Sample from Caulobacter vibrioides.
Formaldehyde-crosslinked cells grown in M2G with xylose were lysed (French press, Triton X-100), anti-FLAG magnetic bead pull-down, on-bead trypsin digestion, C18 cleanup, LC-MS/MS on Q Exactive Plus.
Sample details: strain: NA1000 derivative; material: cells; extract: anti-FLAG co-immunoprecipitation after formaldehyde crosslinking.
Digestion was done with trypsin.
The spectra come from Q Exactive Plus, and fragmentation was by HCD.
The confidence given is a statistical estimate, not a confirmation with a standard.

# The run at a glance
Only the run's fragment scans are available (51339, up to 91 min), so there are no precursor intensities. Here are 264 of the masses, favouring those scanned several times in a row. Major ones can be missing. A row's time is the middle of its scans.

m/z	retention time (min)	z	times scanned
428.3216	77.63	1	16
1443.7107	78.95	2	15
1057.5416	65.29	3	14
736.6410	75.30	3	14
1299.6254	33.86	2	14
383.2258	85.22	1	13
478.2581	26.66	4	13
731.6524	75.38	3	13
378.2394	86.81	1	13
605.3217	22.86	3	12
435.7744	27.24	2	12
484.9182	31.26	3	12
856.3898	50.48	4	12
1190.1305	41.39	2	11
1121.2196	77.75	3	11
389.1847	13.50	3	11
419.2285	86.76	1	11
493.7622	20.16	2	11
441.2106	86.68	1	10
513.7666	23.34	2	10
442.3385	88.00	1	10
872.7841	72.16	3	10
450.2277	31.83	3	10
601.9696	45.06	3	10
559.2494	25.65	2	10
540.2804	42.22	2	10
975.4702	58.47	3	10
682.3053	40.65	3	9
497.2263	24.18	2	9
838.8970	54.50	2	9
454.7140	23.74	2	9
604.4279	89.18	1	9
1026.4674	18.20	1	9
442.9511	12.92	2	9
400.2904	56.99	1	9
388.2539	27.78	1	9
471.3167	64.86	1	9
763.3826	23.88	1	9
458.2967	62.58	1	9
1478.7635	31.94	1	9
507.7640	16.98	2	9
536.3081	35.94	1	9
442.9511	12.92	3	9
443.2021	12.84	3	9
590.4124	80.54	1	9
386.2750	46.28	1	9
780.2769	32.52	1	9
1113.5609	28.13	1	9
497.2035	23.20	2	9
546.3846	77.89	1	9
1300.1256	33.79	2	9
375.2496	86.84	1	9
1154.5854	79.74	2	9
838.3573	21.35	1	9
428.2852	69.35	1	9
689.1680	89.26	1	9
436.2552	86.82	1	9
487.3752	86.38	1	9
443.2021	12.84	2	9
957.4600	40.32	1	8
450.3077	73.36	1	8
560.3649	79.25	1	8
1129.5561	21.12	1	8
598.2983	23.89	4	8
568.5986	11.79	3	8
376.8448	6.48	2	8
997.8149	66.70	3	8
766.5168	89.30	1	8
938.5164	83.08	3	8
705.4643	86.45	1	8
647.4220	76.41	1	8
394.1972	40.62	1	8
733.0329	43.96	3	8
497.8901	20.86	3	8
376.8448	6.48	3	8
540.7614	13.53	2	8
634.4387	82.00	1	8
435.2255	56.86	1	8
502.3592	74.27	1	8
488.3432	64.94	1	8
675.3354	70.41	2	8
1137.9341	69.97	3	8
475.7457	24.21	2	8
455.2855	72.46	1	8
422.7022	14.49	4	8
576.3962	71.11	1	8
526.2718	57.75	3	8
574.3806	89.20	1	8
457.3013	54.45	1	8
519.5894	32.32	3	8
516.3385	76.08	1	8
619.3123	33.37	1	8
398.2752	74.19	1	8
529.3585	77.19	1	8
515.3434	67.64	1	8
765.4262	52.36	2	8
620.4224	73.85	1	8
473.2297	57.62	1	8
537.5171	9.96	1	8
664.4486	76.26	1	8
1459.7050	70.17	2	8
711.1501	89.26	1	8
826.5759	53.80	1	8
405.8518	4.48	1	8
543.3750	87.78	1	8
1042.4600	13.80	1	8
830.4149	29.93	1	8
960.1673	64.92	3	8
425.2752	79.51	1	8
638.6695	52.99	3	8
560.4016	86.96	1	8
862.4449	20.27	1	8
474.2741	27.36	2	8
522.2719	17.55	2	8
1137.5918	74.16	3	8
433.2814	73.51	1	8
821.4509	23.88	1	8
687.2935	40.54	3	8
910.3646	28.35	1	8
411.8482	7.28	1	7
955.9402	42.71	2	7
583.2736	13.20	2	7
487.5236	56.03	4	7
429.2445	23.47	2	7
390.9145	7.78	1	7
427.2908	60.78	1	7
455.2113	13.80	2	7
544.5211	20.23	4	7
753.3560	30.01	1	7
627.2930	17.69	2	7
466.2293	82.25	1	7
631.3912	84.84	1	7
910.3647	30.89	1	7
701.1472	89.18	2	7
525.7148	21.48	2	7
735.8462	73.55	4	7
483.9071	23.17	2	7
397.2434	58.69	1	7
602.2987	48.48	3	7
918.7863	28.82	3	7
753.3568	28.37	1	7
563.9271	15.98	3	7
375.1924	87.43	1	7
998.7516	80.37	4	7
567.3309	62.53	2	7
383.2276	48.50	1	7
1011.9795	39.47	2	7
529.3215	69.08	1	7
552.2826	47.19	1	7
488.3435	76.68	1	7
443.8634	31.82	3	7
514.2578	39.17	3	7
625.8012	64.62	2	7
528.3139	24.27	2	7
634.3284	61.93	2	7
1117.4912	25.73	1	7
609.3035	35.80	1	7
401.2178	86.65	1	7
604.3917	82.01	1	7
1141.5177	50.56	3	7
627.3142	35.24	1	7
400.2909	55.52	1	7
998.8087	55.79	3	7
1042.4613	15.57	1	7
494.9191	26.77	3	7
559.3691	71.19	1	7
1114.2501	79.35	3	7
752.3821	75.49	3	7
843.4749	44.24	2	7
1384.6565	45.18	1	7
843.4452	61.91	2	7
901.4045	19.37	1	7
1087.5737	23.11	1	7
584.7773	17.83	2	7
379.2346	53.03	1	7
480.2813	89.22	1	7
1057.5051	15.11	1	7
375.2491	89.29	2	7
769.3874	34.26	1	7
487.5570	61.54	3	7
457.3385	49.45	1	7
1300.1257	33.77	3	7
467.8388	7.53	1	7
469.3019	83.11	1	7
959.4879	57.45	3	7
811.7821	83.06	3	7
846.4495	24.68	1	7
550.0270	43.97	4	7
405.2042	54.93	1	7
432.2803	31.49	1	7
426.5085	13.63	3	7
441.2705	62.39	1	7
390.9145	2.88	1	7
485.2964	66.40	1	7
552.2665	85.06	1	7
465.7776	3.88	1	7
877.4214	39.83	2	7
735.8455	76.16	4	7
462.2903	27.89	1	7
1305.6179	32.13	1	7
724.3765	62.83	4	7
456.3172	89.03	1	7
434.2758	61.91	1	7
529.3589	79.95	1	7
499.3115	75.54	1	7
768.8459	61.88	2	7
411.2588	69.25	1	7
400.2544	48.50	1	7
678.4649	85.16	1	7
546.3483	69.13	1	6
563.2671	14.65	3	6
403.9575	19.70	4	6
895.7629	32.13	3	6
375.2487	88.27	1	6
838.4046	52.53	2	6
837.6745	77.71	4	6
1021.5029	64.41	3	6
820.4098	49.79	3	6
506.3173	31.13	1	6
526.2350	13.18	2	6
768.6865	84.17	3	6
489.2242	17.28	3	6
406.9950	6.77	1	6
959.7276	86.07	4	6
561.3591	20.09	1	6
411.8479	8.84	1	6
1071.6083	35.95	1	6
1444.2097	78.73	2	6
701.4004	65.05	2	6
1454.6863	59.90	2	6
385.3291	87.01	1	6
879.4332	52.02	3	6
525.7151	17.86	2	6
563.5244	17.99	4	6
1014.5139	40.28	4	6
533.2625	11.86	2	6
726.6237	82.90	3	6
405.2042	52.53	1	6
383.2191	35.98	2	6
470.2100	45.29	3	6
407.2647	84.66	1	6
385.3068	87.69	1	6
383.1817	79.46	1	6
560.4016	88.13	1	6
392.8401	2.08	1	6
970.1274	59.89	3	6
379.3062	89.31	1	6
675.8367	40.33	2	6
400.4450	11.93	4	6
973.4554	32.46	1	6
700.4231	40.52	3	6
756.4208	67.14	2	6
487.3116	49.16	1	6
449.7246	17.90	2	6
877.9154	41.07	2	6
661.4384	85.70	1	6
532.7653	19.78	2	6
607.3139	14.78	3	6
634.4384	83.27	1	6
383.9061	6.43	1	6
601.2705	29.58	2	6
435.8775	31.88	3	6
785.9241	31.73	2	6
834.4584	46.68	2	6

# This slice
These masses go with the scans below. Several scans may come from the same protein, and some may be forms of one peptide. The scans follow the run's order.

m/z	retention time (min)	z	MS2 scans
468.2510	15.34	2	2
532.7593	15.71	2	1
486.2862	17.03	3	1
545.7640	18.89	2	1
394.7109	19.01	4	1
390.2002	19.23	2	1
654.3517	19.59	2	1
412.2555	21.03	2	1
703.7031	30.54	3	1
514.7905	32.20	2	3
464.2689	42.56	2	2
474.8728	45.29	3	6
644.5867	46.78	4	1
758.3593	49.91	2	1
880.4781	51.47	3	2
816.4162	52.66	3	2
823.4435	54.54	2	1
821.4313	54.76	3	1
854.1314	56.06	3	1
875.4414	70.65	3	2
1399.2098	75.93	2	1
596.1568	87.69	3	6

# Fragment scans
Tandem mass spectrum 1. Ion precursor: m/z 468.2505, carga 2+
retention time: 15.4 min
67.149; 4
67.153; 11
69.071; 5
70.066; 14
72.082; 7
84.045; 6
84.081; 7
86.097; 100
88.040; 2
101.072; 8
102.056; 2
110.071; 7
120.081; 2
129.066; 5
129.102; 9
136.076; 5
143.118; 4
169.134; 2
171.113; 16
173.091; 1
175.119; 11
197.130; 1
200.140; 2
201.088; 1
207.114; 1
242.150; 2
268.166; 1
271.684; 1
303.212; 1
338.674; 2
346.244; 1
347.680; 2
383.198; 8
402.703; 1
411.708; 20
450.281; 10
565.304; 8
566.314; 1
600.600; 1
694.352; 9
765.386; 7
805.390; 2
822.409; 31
Ion assignments: imm L/I = 86.097, y7 = 822.409, y7 2+ = 411.708, b2 = 171.113, y1 = 175.119, y3 = 450.281, y5 = 694.352, y4 = 565.304, internal GA-CO = 101.072, y6 2+ = 383.198, y6 = 765.386, imm K-NH3 = 84.081, imm E-H2O = 84.045, internal GA = 129.066, a2 = 143.118, y5 2+ = 347.680, y5-H2O 2+ = 338.674, imm F = 120.081, b3 = 242.150, y7-NH3 = 805.390, imm E = 102.056, imm D = 88.040, internal AE = 201.088, y7-H2O 2+ = 402.703, y2 = 303.212, internal AE-CO = 173.091
Match: IGAEDFKR (confidence 99%)
Protein: TraB superfamily protein (CCNA_02312, A0A0H3CA42)

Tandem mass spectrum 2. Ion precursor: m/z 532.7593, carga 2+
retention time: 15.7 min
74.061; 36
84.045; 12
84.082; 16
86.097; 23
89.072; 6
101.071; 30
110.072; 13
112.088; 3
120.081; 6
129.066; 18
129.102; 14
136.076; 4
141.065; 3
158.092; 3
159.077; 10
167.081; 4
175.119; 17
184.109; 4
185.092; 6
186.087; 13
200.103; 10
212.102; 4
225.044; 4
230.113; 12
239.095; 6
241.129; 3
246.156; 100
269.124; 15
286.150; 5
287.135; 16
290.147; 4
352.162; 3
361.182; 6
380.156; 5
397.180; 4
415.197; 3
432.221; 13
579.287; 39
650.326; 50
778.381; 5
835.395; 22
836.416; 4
Ion assignments: y2 = 246.156, y6 = 650.326, y5 = 579.287, imm T = 74.061, a2 = 101.071, y8 = 835.395, b2 = 129.066, y1 = 175.119, b4 = 287.135, b4-H2O = 269.124, internal GQ = 186.087, y4 = 432.221, imm Q-NH3 = 84.045, b3 = 230.113, internal QA = 200.103, internal TG = 159.077, imm F = 120.081, y3 = 361.182, y7 = 778.381, b3-H2O = 212.102, y5 2+ = 290.147, b5-H2O = 397.180, y1-NH3 = 158.092, b5 = 415.197, internal TG-H2O = 141.065, imm R-NH3 = 112.088
Match: GATGQAFADAR (confidence 99%)
Protein: Transporter, major facilitator superfamily (CCNA_01031, A0A0H3C6B2)

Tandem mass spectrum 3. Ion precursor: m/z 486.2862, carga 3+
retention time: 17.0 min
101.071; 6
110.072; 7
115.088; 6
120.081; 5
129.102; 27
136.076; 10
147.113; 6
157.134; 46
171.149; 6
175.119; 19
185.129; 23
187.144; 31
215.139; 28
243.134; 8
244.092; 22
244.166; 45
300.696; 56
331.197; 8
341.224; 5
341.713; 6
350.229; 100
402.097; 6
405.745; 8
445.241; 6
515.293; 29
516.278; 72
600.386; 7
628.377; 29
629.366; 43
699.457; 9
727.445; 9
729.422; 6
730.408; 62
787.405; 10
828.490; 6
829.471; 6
Ion assignments: y5 = 516.278, y7 = 730.408, internal IA-CO = 157.134, y2 = 244.166, y6 = 629.366, internal TI-CO = 187.144, b4 = 515.293, b5 = 628.377, internal TI = 215.139, y1-H2O = 129.102, internal IA = 185.129, b6 = 727.445, y3 = 331.197, internal EL = 243.134, b7-H2O 2+ = 405.745, a5 = 600.386, y4 = 445.241, y8 = 829.471, b7 = 828.490, y1 = 147.113
Match: RKTELVTIANSPK (confidence 99%)
Protein: Probable peptidoglycan D,D-transpeptidase FtsI (ftsI, B8H0A0)

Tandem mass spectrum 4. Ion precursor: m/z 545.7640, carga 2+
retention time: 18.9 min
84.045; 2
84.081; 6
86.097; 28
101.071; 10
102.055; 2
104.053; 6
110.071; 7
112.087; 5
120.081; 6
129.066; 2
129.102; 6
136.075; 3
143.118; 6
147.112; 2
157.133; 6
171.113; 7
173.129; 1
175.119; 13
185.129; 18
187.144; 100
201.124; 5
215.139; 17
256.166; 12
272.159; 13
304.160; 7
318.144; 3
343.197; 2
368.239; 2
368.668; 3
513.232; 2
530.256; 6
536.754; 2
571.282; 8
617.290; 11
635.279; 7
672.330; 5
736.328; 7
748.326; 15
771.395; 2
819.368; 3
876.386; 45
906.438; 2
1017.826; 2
Ion assignments: a2 = 187.144, y8 = 876.386, imm L/I = 86.097, b2 = 215.139, y6 = 748.326, y1 = 175.119, b3 = 272.159, y5 = 617.290, internal GA-CO = 101.071, y2 = 304.160, internal LG = 171.113, imm M = 104.053, y4 = 530.256, internal LG-CO = 143.118, imm R-NH3 = 112.087, y7 = 819.368, y4-NH3 = 513.232, p-H2O 2+ = 536.754, b4 = 343.197, internal GA = 129.066, imm E-H2O = 84.045, imm E = 102.055
Match: TLGAMSPEER (confidence 99%)
Protein: Phenylalanine--tRNA ligase alpha subunit (pheS, B8H307)
Apparently also in the isolation window: LAAVTPDM(+15.99)TR [z=2] - b2 = 185.129, b3 = 256.166, y5 = 635.279, y6 = 736.328, y8 = 906.438

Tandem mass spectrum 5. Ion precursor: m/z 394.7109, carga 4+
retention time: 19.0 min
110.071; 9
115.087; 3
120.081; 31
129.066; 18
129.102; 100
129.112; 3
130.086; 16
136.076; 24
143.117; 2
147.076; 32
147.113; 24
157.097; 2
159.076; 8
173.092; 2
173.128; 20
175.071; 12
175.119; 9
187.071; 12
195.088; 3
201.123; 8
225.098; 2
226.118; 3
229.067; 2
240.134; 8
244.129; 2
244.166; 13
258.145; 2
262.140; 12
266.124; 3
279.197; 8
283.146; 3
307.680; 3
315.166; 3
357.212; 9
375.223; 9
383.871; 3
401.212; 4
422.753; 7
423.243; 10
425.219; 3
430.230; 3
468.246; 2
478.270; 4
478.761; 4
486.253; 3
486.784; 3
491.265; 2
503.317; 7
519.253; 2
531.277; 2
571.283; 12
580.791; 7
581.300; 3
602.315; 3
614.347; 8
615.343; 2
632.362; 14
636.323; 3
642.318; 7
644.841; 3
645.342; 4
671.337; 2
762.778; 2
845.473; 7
Ion assignments: y1-H2O = 129.102, a2 = 147.076, y1 = 147.113, y1-NH3 = 130.086, y5 = 632.362, y2 = 262.140, b2 = 175.071, y8 2+ = 423.243, y3 = 375.223, y3-H2O = 357.212, y5-H2O = 614.347, y11 2+ = 580.791, y4 = 503.317, y8 = 845.473, y9-H2O 2+ = 478.761, y12 2+ M+1 = 645.342, internal EKLD = 486.253, y12 2+ = 644.841, y12 3+ = 430.230, internal KDA = 315.166, y5-H2O 2+ = 307.680, y12-NH3 2+ = 636.323, b6 = 602.315, b5 = 531.277, y2-H2O = 244.129
Match: SSLKDAEGGVEKLDK (confidence 99%)
Protein: TraB superfamily protein (CCNA_02312, A0A0H3CA42)

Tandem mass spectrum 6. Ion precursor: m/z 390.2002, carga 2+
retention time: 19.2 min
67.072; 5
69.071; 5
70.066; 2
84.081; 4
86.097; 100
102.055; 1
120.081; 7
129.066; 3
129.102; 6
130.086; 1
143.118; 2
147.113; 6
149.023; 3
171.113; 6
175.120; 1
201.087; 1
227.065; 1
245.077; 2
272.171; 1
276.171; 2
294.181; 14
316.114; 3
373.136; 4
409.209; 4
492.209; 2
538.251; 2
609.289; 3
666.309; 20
Against scan 1, the neutral mass is about 156.10 Da lighter. The peaks in common include that scan's b2. Shifted by that mass: that scan's y2 to 147.113 (y1 here), y3 to 294.181 (y2 here), y4 to 409.209 (y3 here), y5 to 538.251 (y4 here), y6 to 609.289 (y5 here).
Ion assignments: imm L/I = 86.097, y6 = 666.309, y2 = 294.181, imm F = 120.081, b2 = 171.113, y1-H2O = 129.102, y1 = 147.113, y3 = 409.209, internal GAED = 373.136, imm K-NH3 = 84.081, internal GA = 129.066, internal AED = 316.114, y5 = 609.289, a2 = 143.118, y2-H2O = 276.171, internal ED = 245.077, y4 = 538.251, internal ED-H2O = 227.065, internal AE = 201.087, imm E = 102.055, y1-NH3 = 130.086
Match: IGAEDFK (confidence 99%)
Protein: TraB superfamily protein (CCNA_02312, A0A0H3CA42)

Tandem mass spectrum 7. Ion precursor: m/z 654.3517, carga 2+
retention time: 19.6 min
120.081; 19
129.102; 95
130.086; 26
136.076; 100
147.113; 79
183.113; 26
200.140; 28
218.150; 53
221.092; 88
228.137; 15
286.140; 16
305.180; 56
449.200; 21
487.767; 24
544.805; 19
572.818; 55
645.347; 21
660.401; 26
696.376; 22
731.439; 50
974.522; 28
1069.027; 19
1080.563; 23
Ion assignments: imm Y = 136.076, y1-H2O = 129.102, b2 = 221.092, y1 = 147.113, y3 = 305.180, y11 2+ = 572.818, y2 = 218.150, y7 = 731.439, y9 = 974.522, y2-H2O = 200.140, y1-NH3 = 130.086, y6 = 660.401, y9 2+ = 487.767, p-H2O 2+ = 645.347, b4 = 449.200, internal GLD = 286.140
Match: YGLDQANKLSAK (confidence 99%)
Protein: TraB superfamily protein (CCNA_02312, A0A0H3CA42)

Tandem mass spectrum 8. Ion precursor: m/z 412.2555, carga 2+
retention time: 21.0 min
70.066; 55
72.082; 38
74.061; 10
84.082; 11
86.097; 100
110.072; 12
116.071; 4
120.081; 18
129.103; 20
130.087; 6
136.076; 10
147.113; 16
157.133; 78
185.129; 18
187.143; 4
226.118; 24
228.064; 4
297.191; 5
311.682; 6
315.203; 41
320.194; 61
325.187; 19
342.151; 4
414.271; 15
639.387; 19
Ion assignments: imm L/I = 86.097, a2 = 157.133, y6 2+ = 320.194, imm P = 70.066, y3 = 315.203, imm V = 72.082, internal PQ = 226.118, y1-H2O = 129.103, internal PQV = 325.187, y6 = 639.387, b2 = 185.129, y1 = 147.113, y4 = 414.271, imm K-NH3 = 84.082, y1-NH3 = 130.087, y6-NH3 2+ = 311.682, y3-H2O = 297.191
Match: ALPQVPAK (confidence 98%)
Protein: Probable peptidoglycan D,D-transpeptidase FtsI (ftsI, B8H0A0)

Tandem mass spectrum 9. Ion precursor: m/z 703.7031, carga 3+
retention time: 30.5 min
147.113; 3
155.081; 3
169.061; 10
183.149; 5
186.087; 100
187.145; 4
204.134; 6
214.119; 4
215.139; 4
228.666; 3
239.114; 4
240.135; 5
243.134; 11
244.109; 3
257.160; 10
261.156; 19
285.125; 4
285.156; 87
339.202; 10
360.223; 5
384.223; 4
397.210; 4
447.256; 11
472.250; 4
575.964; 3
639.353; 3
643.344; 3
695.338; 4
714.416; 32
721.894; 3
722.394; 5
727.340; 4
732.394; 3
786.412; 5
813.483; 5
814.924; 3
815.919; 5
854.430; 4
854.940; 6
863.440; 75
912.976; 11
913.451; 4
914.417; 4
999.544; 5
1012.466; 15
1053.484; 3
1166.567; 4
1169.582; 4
Ion assignments: b2 = 186.087, b3 = 285.156, y20 2+ = 863.440, y8 = 714.416, y3 = 261.156, y21 2+ = 912.976, y5 = 447.256, b2-NH3 = 169.061, a3 = 257.160, y2 = 204.134, y11 = 999.544, y4 = 360.223, y9 = 813.483, y18 2+ = 786.412, internal NV = 214.119, y20-H2O 2+ = 854.430, b4 = 384.223, y1 = 147.113, y19 2+ = 814.924, internal PG = 155.081
Match: ANVVPGEGGSGGKADVPGLSVGGK (confidence 99%)
Protein: Probable peptidoglycan D,D-transpeptidase FtsI (ftsI, B8H0A0)

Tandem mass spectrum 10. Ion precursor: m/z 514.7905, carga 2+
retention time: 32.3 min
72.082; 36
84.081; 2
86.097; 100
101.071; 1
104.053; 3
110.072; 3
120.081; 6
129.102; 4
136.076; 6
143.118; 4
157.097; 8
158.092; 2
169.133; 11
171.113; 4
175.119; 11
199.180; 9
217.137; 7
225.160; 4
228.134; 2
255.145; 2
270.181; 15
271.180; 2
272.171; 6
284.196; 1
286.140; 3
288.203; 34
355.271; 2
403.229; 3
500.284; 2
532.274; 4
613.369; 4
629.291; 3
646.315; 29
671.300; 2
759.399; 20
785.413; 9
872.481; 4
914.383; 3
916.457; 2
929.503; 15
Ion assignments: imm L/I = 86.097, imm V = 72.082, y2 = 288.203, y5 = 646.315, y6 = 759.399, y8 = 929.503, b3 = 270.181, y1 = 175.119, b2 = 157.097, internal GL = 171.113, a2 = 129.102, internal GL-CO = 143.118, y7 = 872.481, y4 = 532.274, y3 = 403.229, y5-NH3 = 629.291, y1-NH3 = 158.092, internal IN = 228.134, internal GLI = 284.196
Match: VGLINEDIR (confidence 99%)
Protein: ExbD-family protein (CCNA_00324, A0A0H3C4A4)
Apparently also in the isolation window: LMGDLVEPR [z=2] - y2 = 272.171, y4 = 500.284, y5 = 613.369, y7 = 785.413, y8 = 916.457

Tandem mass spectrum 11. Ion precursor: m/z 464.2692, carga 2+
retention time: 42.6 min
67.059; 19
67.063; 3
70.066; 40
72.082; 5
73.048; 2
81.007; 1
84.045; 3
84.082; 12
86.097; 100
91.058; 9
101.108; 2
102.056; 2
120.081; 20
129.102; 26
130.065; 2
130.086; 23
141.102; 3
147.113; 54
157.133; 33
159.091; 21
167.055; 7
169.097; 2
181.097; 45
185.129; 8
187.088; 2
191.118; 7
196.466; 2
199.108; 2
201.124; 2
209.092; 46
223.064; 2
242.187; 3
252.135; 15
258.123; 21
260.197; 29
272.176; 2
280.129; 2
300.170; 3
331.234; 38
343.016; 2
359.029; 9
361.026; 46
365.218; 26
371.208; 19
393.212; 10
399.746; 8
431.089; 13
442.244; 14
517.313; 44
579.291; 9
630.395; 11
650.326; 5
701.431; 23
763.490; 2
Ion assignments: imm L/I = 86.097, y1 = 147.113, b2-H2O = 209.092, y4 = 517.313, imm P = 70.066, y3 = 331.234, internal AL-CO = 157.133, y2 = 260.197, y1-H2O = 129.102, y1-NH3 = 130.086, y6 = 701.431, internal WA = 258.123, imm W = 159.091, internal ALW = 371.208, internal ALWA = 442.244, imm K-NH3 = 84.082, y5 = 630.395, b4-H2O = 393.212, b5-H2O = 579.291, internal AL = 185.129, y7 2+ = 399.746, b6-H2O = 650.326, imm E-H2O = 84.045, internal PA-CO = 141.102, y2-H2O = 242.187, internal LW = 300.170, a1 = 102.056, b3-H2O = 280.129, a2 = 199.108, internal PA = 169.097, internal LW-CO = 272.176, imm K = 101.108
Match: EPALWAIK (confidence 99%)
Protein: TraB superfamily protein (CCNA_02312, A0A0H3CA42)

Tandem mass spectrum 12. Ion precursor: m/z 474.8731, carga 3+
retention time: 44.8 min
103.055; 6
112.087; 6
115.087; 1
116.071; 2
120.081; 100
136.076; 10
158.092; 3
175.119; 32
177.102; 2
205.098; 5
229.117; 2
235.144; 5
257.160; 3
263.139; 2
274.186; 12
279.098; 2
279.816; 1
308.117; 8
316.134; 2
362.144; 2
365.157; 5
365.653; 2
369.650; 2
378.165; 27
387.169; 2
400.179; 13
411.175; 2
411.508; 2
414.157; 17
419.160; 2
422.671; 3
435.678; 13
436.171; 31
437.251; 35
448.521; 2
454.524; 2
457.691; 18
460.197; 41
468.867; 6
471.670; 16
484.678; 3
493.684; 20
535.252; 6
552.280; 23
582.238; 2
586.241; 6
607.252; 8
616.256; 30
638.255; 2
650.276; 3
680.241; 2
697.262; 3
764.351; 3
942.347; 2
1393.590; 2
Ion assignments: nothing assigned
Match: unidentified

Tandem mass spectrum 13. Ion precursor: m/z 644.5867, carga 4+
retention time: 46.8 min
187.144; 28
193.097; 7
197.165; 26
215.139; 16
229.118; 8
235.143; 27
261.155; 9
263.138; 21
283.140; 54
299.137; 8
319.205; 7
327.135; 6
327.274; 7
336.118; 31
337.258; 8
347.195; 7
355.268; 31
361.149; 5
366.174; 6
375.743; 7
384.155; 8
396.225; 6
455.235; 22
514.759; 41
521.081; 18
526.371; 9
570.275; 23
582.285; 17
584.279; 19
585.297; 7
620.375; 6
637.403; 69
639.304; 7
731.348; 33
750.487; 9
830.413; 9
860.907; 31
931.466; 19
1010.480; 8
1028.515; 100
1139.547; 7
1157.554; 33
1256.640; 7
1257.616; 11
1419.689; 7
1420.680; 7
Ion assignments: y9 = 1028.515, b6 = 637.403, internal PGQ = 283.140, y9 2+ = 514.759, y6 = 731.348, y10 = 1157.554, internal DGY = 336.118, b3 = 355.268, internal YV-CO = 235.143, y10-H2O 2+ = 570.275, y4 = 455.235, internal YV = 263.138, y5 = 584.279, y8 = 931.466, internal PGQLAD = 582.285, y2 = 261.155, b7 = 750.487, y7 = 830.413, internal VE = 229.118, internal GYY = 384.155, internal YY-CO = 299.137, b3-H2O = 337.258, y12 M+1 = 1420.680, y10-H2O = 1139.547, b7 2+ = 375.743, y12 = 1419.689, y11 = 1256.640, a3 = 327.274, b6 2+ = 319.205, b6-NH3 = 620.375, internal LPGQ = 396.225, y6 2+ = 366.174, internal YY = 327.135
Match: KILPGQLADGYYVEPTVFEGHNK (confidence 99%)
Protein: Aldehyde dehydrogenase (CCNA_03695, A0A0H3CCV8)

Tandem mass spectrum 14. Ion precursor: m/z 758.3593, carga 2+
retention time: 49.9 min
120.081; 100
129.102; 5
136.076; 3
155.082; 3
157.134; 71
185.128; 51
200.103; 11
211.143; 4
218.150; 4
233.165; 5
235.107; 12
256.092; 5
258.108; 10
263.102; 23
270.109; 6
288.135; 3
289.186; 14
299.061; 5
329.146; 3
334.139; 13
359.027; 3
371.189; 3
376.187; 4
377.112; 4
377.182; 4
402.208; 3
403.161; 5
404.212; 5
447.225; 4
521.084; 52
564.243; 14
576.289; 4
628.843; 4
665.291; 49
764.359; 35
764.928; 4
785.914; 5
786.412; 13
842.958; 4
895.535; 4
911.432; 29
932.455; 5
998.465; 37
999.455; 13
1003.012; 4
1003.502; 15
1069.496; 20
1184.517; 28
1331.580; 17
Ion assignments: imm F = 120.081, a2 = 157.134, b2 = 185.128, y6 = 665.291, y9 = 998.465, y7 = 764.359, y8 = 911.432, y11 = 1184.517, internal FD = 263.102, y10 = 1069.496, y12 = 1331.580, y3 = 289.186, y5 = 564.243, internal FDA = 334.139, internal SF = 235.107, internal DAA = 258.108, y4 = 404.212, y1-H2O = 129.102, internal LFD = 376.187, b4 = 447.225, internal TC(+57.02)D = 377.112, y2 = 218.150
Match: ALFDASFVTC(+57.02)DAAK (confidence 99%)
Protein: DUF4440 domain-containing protein (CCNA_00934, A0A0H3C5Z6)

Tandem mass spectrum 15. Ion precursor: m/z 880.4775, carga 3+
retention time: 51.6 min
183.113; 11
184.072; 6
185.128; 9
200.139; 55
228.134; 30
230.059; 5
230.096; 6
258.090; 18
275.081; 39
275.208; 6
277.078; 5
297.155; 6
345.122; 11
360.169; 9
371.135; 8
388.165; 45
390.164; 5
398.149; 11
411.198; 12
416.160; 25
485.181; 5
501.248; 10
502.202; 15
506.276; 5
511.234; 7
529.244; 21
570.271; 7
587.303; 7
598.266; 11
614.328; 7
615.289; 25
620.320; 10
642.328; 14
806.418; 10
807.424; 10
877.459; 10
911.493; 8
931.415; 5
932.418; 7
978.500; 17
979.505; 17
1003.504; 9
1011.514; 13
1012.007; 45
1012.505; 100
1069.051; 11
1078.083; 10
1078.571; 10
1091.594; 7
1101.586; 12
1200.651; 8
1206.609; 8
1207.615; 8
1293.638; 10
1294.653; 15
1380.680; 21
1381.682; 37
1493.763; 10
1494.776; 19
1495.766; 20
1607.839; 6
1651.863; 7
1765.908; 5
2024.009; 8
Ion assignments: y2-H2O = 200.139, y11 = 1101.586, y22 2+ = 1078.083, b2 = 185.128, y12 = 1200.651, y19 2+ = 911.493, y17 = 1651.863
Match: LAGSGVSFVAVGSGHLVGAESVQAQLAK (confidence 60%); or other (confidence 40%)
Protein: TraB superfamily protein (CCNA_02312, A0A0H3CA42), if the peptide is right
Apparently also in the isolation window: NLC(+57.02)NIPC(+57.02)SALLSSDITASVNC(+57.02)AKK [z=3] - b2 = 228.134, y2 = 275.208, b3 = 388.165, y4 = 506.276, b5 = 615.289, y5 = 620.320, y7 = 806.418, y8 = 877.459, y9 = 978.500, y11 = 1206.609, y12 = 1293.638, y13 = 1380.680, y14 = 1493.763

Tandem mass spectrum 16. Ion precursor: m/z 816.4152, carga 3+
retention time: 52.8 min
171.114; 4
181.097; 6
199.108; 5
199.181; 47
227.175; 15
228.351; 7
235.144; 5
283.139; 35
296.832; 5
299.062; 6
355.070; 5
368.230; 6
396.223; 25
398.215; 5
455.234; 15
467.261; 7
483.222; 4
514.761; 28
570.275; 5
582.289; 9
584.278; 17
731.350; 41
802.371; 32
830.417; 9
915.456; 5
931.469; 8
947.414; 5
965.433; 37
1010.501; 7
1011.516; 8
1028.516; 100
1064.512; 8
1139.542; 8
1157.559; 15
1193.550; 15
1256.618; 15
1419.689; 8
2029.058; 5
Compared with scan 13, the neutral mass is about 128.09 Da lighter. The peaks in common include scan 13's y5, y6, y7, y8, y9, y9 2+, y10 and y11. Moved by the same mass: that scan's b3 to 227.175 (b2 here).
Ion assignments: y9 = 1028.516, a2 = 199.181, y6 = 731.350, internal PGQ = 283.139, y9 2+ = 514.761, internal LPGQ = 396.223, y5 = 584.278, y10 = 1157.559, y11 = 1256.618, y4 = 455.234, b2 = 227.175, y7 = 830.417, internal PGQLAD = 582.289, y8 = 931.469, y10-H2O = 1139.542, b10-NH3 = 1011.516, y9-H2O = 1010.501, internal PGQLA = 467.261, internal PT-H2O = 181.097, internal PT = 199.108, y3 = 398.215, y10-H2O 2+ = 570.275, internal GYYV = 483.222, internal PT-CO = 171.114
Match: ILPGQLADGYYVEPTVFEGHNK (confidence 90%)
Protein: Aldehyde dehydrogenase (CCNA_03695, A0A0H3CCV8)

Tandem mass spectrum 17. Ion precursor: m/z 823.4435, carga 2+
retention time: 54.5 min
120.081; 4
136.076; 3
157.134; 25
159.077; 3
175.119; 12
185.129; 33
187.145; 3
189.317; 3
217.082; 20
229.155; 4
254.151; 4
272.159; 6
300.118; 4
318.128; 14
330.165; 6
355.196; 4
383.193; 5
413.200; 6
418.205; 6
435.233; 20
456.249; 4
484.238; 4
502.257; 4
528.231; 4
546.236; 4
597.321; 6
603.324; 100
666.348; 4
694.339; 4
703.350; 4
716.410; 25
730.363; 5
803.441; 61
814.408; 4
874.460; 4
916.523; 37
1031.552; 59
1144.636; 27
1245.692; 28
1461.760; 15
Ion assignments: y5 = 603.324, y7 = 803.441, y9 = 1031.552, y8 = 916.523, b2 = 185.129, y11 = 1245.692, y10 = 1144.636, y6 = 716.410, a2 = 157.134, y3 = 435.233, internal SE = 217.082, y13 = 1461.760, internal SET = 318.128, y1 = 175.119, b6-H2O = 597.321, y3-NH3 = 418.205, b3 = 272.159, internal TLD = 330.165, b4-H2O = 383.193, b7 = 730.363, b5-H2O = 484.238, internal SET-H2O = 300.118, b3-H2O = 254.151, b5 = 502.257, internal AS = 159.077, imm Y = 136.076
Match: LASETLDLSLPAPYR (confidence 99%)
Protein: Phenylalanine--tRNA ligase alpha subunit (pheS, B8H307)

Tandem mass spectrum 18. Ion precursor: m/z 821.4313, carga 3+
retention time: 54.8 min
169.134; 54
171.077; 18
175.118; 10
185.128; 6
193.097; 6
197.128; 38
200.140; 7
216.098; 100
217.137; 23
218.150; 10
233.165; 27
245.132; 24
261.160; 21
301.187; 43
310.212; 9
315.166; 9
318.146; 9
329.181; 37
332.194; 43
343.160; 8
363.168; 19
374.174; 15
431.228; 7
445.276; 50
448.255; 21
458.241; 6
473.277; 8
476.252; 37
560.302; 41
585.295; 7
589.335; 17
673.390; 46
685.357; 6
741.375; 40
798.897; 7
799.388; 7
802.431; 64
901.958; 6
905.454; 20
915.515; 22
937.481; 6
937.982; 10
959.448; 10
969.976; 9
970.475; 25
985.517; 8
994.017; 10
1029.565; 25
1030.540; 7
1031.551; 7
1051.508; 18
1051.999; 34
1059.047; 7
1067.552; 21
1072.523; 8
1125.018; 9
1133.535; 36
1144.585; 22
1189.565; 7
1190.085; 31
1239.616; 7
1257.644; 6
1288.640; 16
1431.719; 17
Ion assignments: b3 = 216.098, y7 = 802.431, y4 = 445.276, y6 = 673.390, a4 = 301.187, y3 = 332.194, y5 = 560.302, b5 = 476.252, b4 = 329.181, internal IF-CO = 233.165, y9 = 1029.565, y8 = 915.515, y10 = 1144.585, a5 = 448.255, internal IF = 261.160, y19 2+ = 1067.552, b6 = 589.335, y13 = 1431.719, y2 = 218.150, y17 2+ M+1 = 937.982, y18 2+ = 994.017, y3-NH3 = 315.166, y18-NH3 2+ = 985.517, internal LDN = 343.160, b10 = 1031.551, internal KQSS = 431.228, y19-NH3 2+ = 1059.047, y2-H2O = 200.140, y16 2+ = 901.958, y17 2+ = 937.481, internal AI = 185.128, b5-H2O = 458.241
Match: SGAIFIADKQSSLDNLEIDLNAK (confidence 99%)
Protein: ExbD-family protein (CCNA_00324, A0A0H3C4A4)

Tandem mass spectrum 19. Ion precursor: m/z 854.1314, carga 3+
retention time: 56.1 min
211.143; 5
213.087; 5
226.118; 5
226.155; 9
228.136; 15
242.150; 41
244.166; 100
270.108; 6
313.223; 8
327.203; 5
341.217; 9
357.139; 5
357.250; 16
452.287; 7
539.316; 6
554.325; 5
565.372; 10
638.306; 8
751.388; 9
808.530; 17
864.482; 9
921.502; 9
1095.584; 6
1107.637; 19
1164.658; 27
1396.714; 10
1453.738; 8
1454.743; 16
Ion assignments: y2 = 244.166, b3 = 242.150, y11 = 1164.658, y10 = 1107.637, y7 = 808.530, y3 = 357.250, b15 = 1396.714, internal PQLLI = 565.372, y2-H2O = 226.155, b4 = 341.217, a4 = 313.223, b16 = 1453.738, internal PQLL = 452.287, internal GPD = 270.108, b12 = 1095.584, y10 2+ = 554.325, internal GPDS = 357.139, internal GAVV = 327.203, internal IP = 211.143, internal PQ = 226.118, internal PD = 213.087
Match: IGAVVSFHGGGLTAEGPDSPQLLIPK (confidence 90%)
Protein: Carboxymethylenebutenolidase (CCNA_02443, A0A0H3C9S8)

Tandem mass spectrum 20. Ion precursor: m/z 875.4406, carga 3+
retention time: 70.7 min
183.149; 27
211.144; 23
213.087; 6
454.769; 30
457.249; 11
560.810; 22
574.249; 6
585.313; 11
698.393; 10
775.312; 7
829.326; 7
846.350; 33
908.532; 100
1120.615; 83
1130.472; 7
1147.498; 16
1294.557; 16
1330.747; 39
Ion assignments: y9 = 908.532, y11 = 1120.615, y13 = 1330.747, b7 = 846.350, y9 2+ = 454.769, internal PL-CO = 183.149, internal PL = 211.144, y11 2+ = 560.810, b11 = 1294.557, b10 = 1147.498, y5 = 457.249, y6 = 585.313, y7 = 698.393, b7-NH3 = 829.326, b10-NH3 = 1130.472, b6 = 775.312, internal PD = 213.087, b10 2+ = 574.249
Match: FNHDFNAPGFFPLPDPLIQGPGAR (confidence 90%)
Protein: Tryptophan--tRNA ligase (trpS, Q9AC05)

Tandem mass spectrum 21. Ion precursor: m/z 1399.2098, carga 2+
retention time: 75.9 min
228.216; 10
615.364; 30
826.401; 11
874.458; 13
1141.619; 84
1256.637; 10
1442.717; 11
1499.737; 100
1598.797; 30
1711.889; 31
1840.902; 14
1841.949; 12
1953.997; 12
Ion assignments: y14 = 1499.737, y10 = 1141.619, y16 = 1711.889, y15 = 1598.797, y5 = 615.364, y17 = 1840.902, y7 = 874.458, y18 = 1953.997, y13 = 1442.717, b9-H2O = 826.401, y11 = 1256.637
Match: ALADSGDLTLELVGADDPAVMQPLVMR (confidence 90%)
Protein: TraB superfamily protein (CCNA_02312, A0A0H3CA42)

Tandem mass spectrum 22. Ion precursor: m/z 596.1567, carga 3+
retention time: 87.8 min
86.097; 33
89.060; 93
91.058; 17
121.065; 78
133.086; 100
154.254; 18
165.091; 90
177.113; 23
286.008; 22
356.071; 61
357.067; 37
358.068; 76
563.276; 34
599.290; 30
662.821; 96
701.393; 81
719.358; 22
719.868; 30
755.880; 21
Ion assignments: nothing assigned
Match: no confident match

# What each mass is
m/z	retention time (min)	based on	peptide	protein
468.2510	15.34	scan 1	IGAEDFKR	TraB superfamily protein (A0A0H3CA42)
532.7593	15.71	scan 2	GATGQAFADAR	Transporter, major facilitator superfamily (A0A0H3C6B2)
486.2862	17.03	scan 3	RKTELVTIANSPK	ftsI
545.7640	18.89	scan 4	TLGAMSPEER	pheS
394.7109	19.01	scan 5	SSLKDAEGGVEKLDK	TraB superfamily protein (A0A0H3CA42)
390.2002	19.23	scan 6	IGAEDFK	TraB superfamily protein (A0A0H3CA42)
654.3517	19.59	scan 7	YGLDQANKLSAK	TraB superfamily protein (A0A0H3CA42)
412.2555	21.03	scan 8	ALPQVPAK	ftsI
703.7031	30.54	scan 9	ANVVPGEGGSGGKADVPGLSVGGK	ftsI
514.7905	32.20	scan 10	VGLINEDIR	ExbD-family protein (A0A0H3C4A4)
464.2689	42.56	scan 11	EPALWAIK	TraB superfamily protein (A0A0H3CA42)
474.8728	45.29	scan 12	not assigned	-
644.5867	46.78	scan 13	KILPGQLADGYYVEPTVFEGHNK	Aldehyde dehydrogenase (A0A0H3CCV8)
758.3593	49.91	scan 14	ALFDASFVTC(+57.02)DAAK	DUF4440 domain-containing protein (A0A0H3C5Z6)
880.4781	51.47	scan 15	LAGSGVSFVAVGSGHLVGAESVQAQLAK (uncertain)	TraB superfamily protein (A0A0H3CA42), if the peptide is right
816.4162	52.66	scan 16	ILPGQLADGYYVEPTVFEGHNK	Aldehyde dehydrogenase (A0A0H3CCV8)
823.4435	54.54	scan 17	LASETLDLSLPAPYR	pheS
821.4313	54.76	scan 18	SGAIFIADKQSSLDNLEIDLNAK	ExbD-family protein (A0A0H3C4A4)
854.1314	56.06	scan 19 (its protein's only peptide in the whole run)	IGAVVSFHGGGLTAEGPDSPQLLIPK	Carboxymethylenebutenolidase (A0A0H3C9S8) (rests on one peptide)
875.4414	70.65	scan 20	FNHDFNAPGFFPLPDPLIQGPGAR	trpS
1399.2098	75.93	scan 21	ALADSGDLTLELVGADDPAVMQPLVMR	TraB superfamily protein (A0A0H3CA42)
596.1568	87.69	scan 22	not assigned	-

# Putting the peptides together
- Scans 1, 5, 6, 7, 11 and 21: 6 peptides of TraB superfamily protein (CCNA_02312, A0A0H3CA42). These scans cover residues 31-38, 67-113 and 198-212 of its 296 residues. Scan 15 may belong here too.
- Scans 3, 8 and 9: 3 peptides of Probable peptidoglycan D,D-transpeptidase FtsI (ftsI, B8H0A0). These scans cover residues 128-135, 464-487 and 569-581 of its 589 residues.
- Scans 4 and 17: 2 peptides of Phenylalanine--tRNA ligase alpha subunit (pheS, B8H307). These scans cover residues 44-53 and 87-101 of its 357 residues.
- Scans 10 and 18: 2 peptides of ExbD-family protein (CCNA_00324, A0A0H3C4A4). These scans cover residues 79-101 and 144-152 of its 152 residues.
- Scans 13 and 16: 2 peptides of Aldehyde dehydrogenase (CCNA_03695, A0A0H3CCV8). These scans cover residues 373-395 of its 506 residues.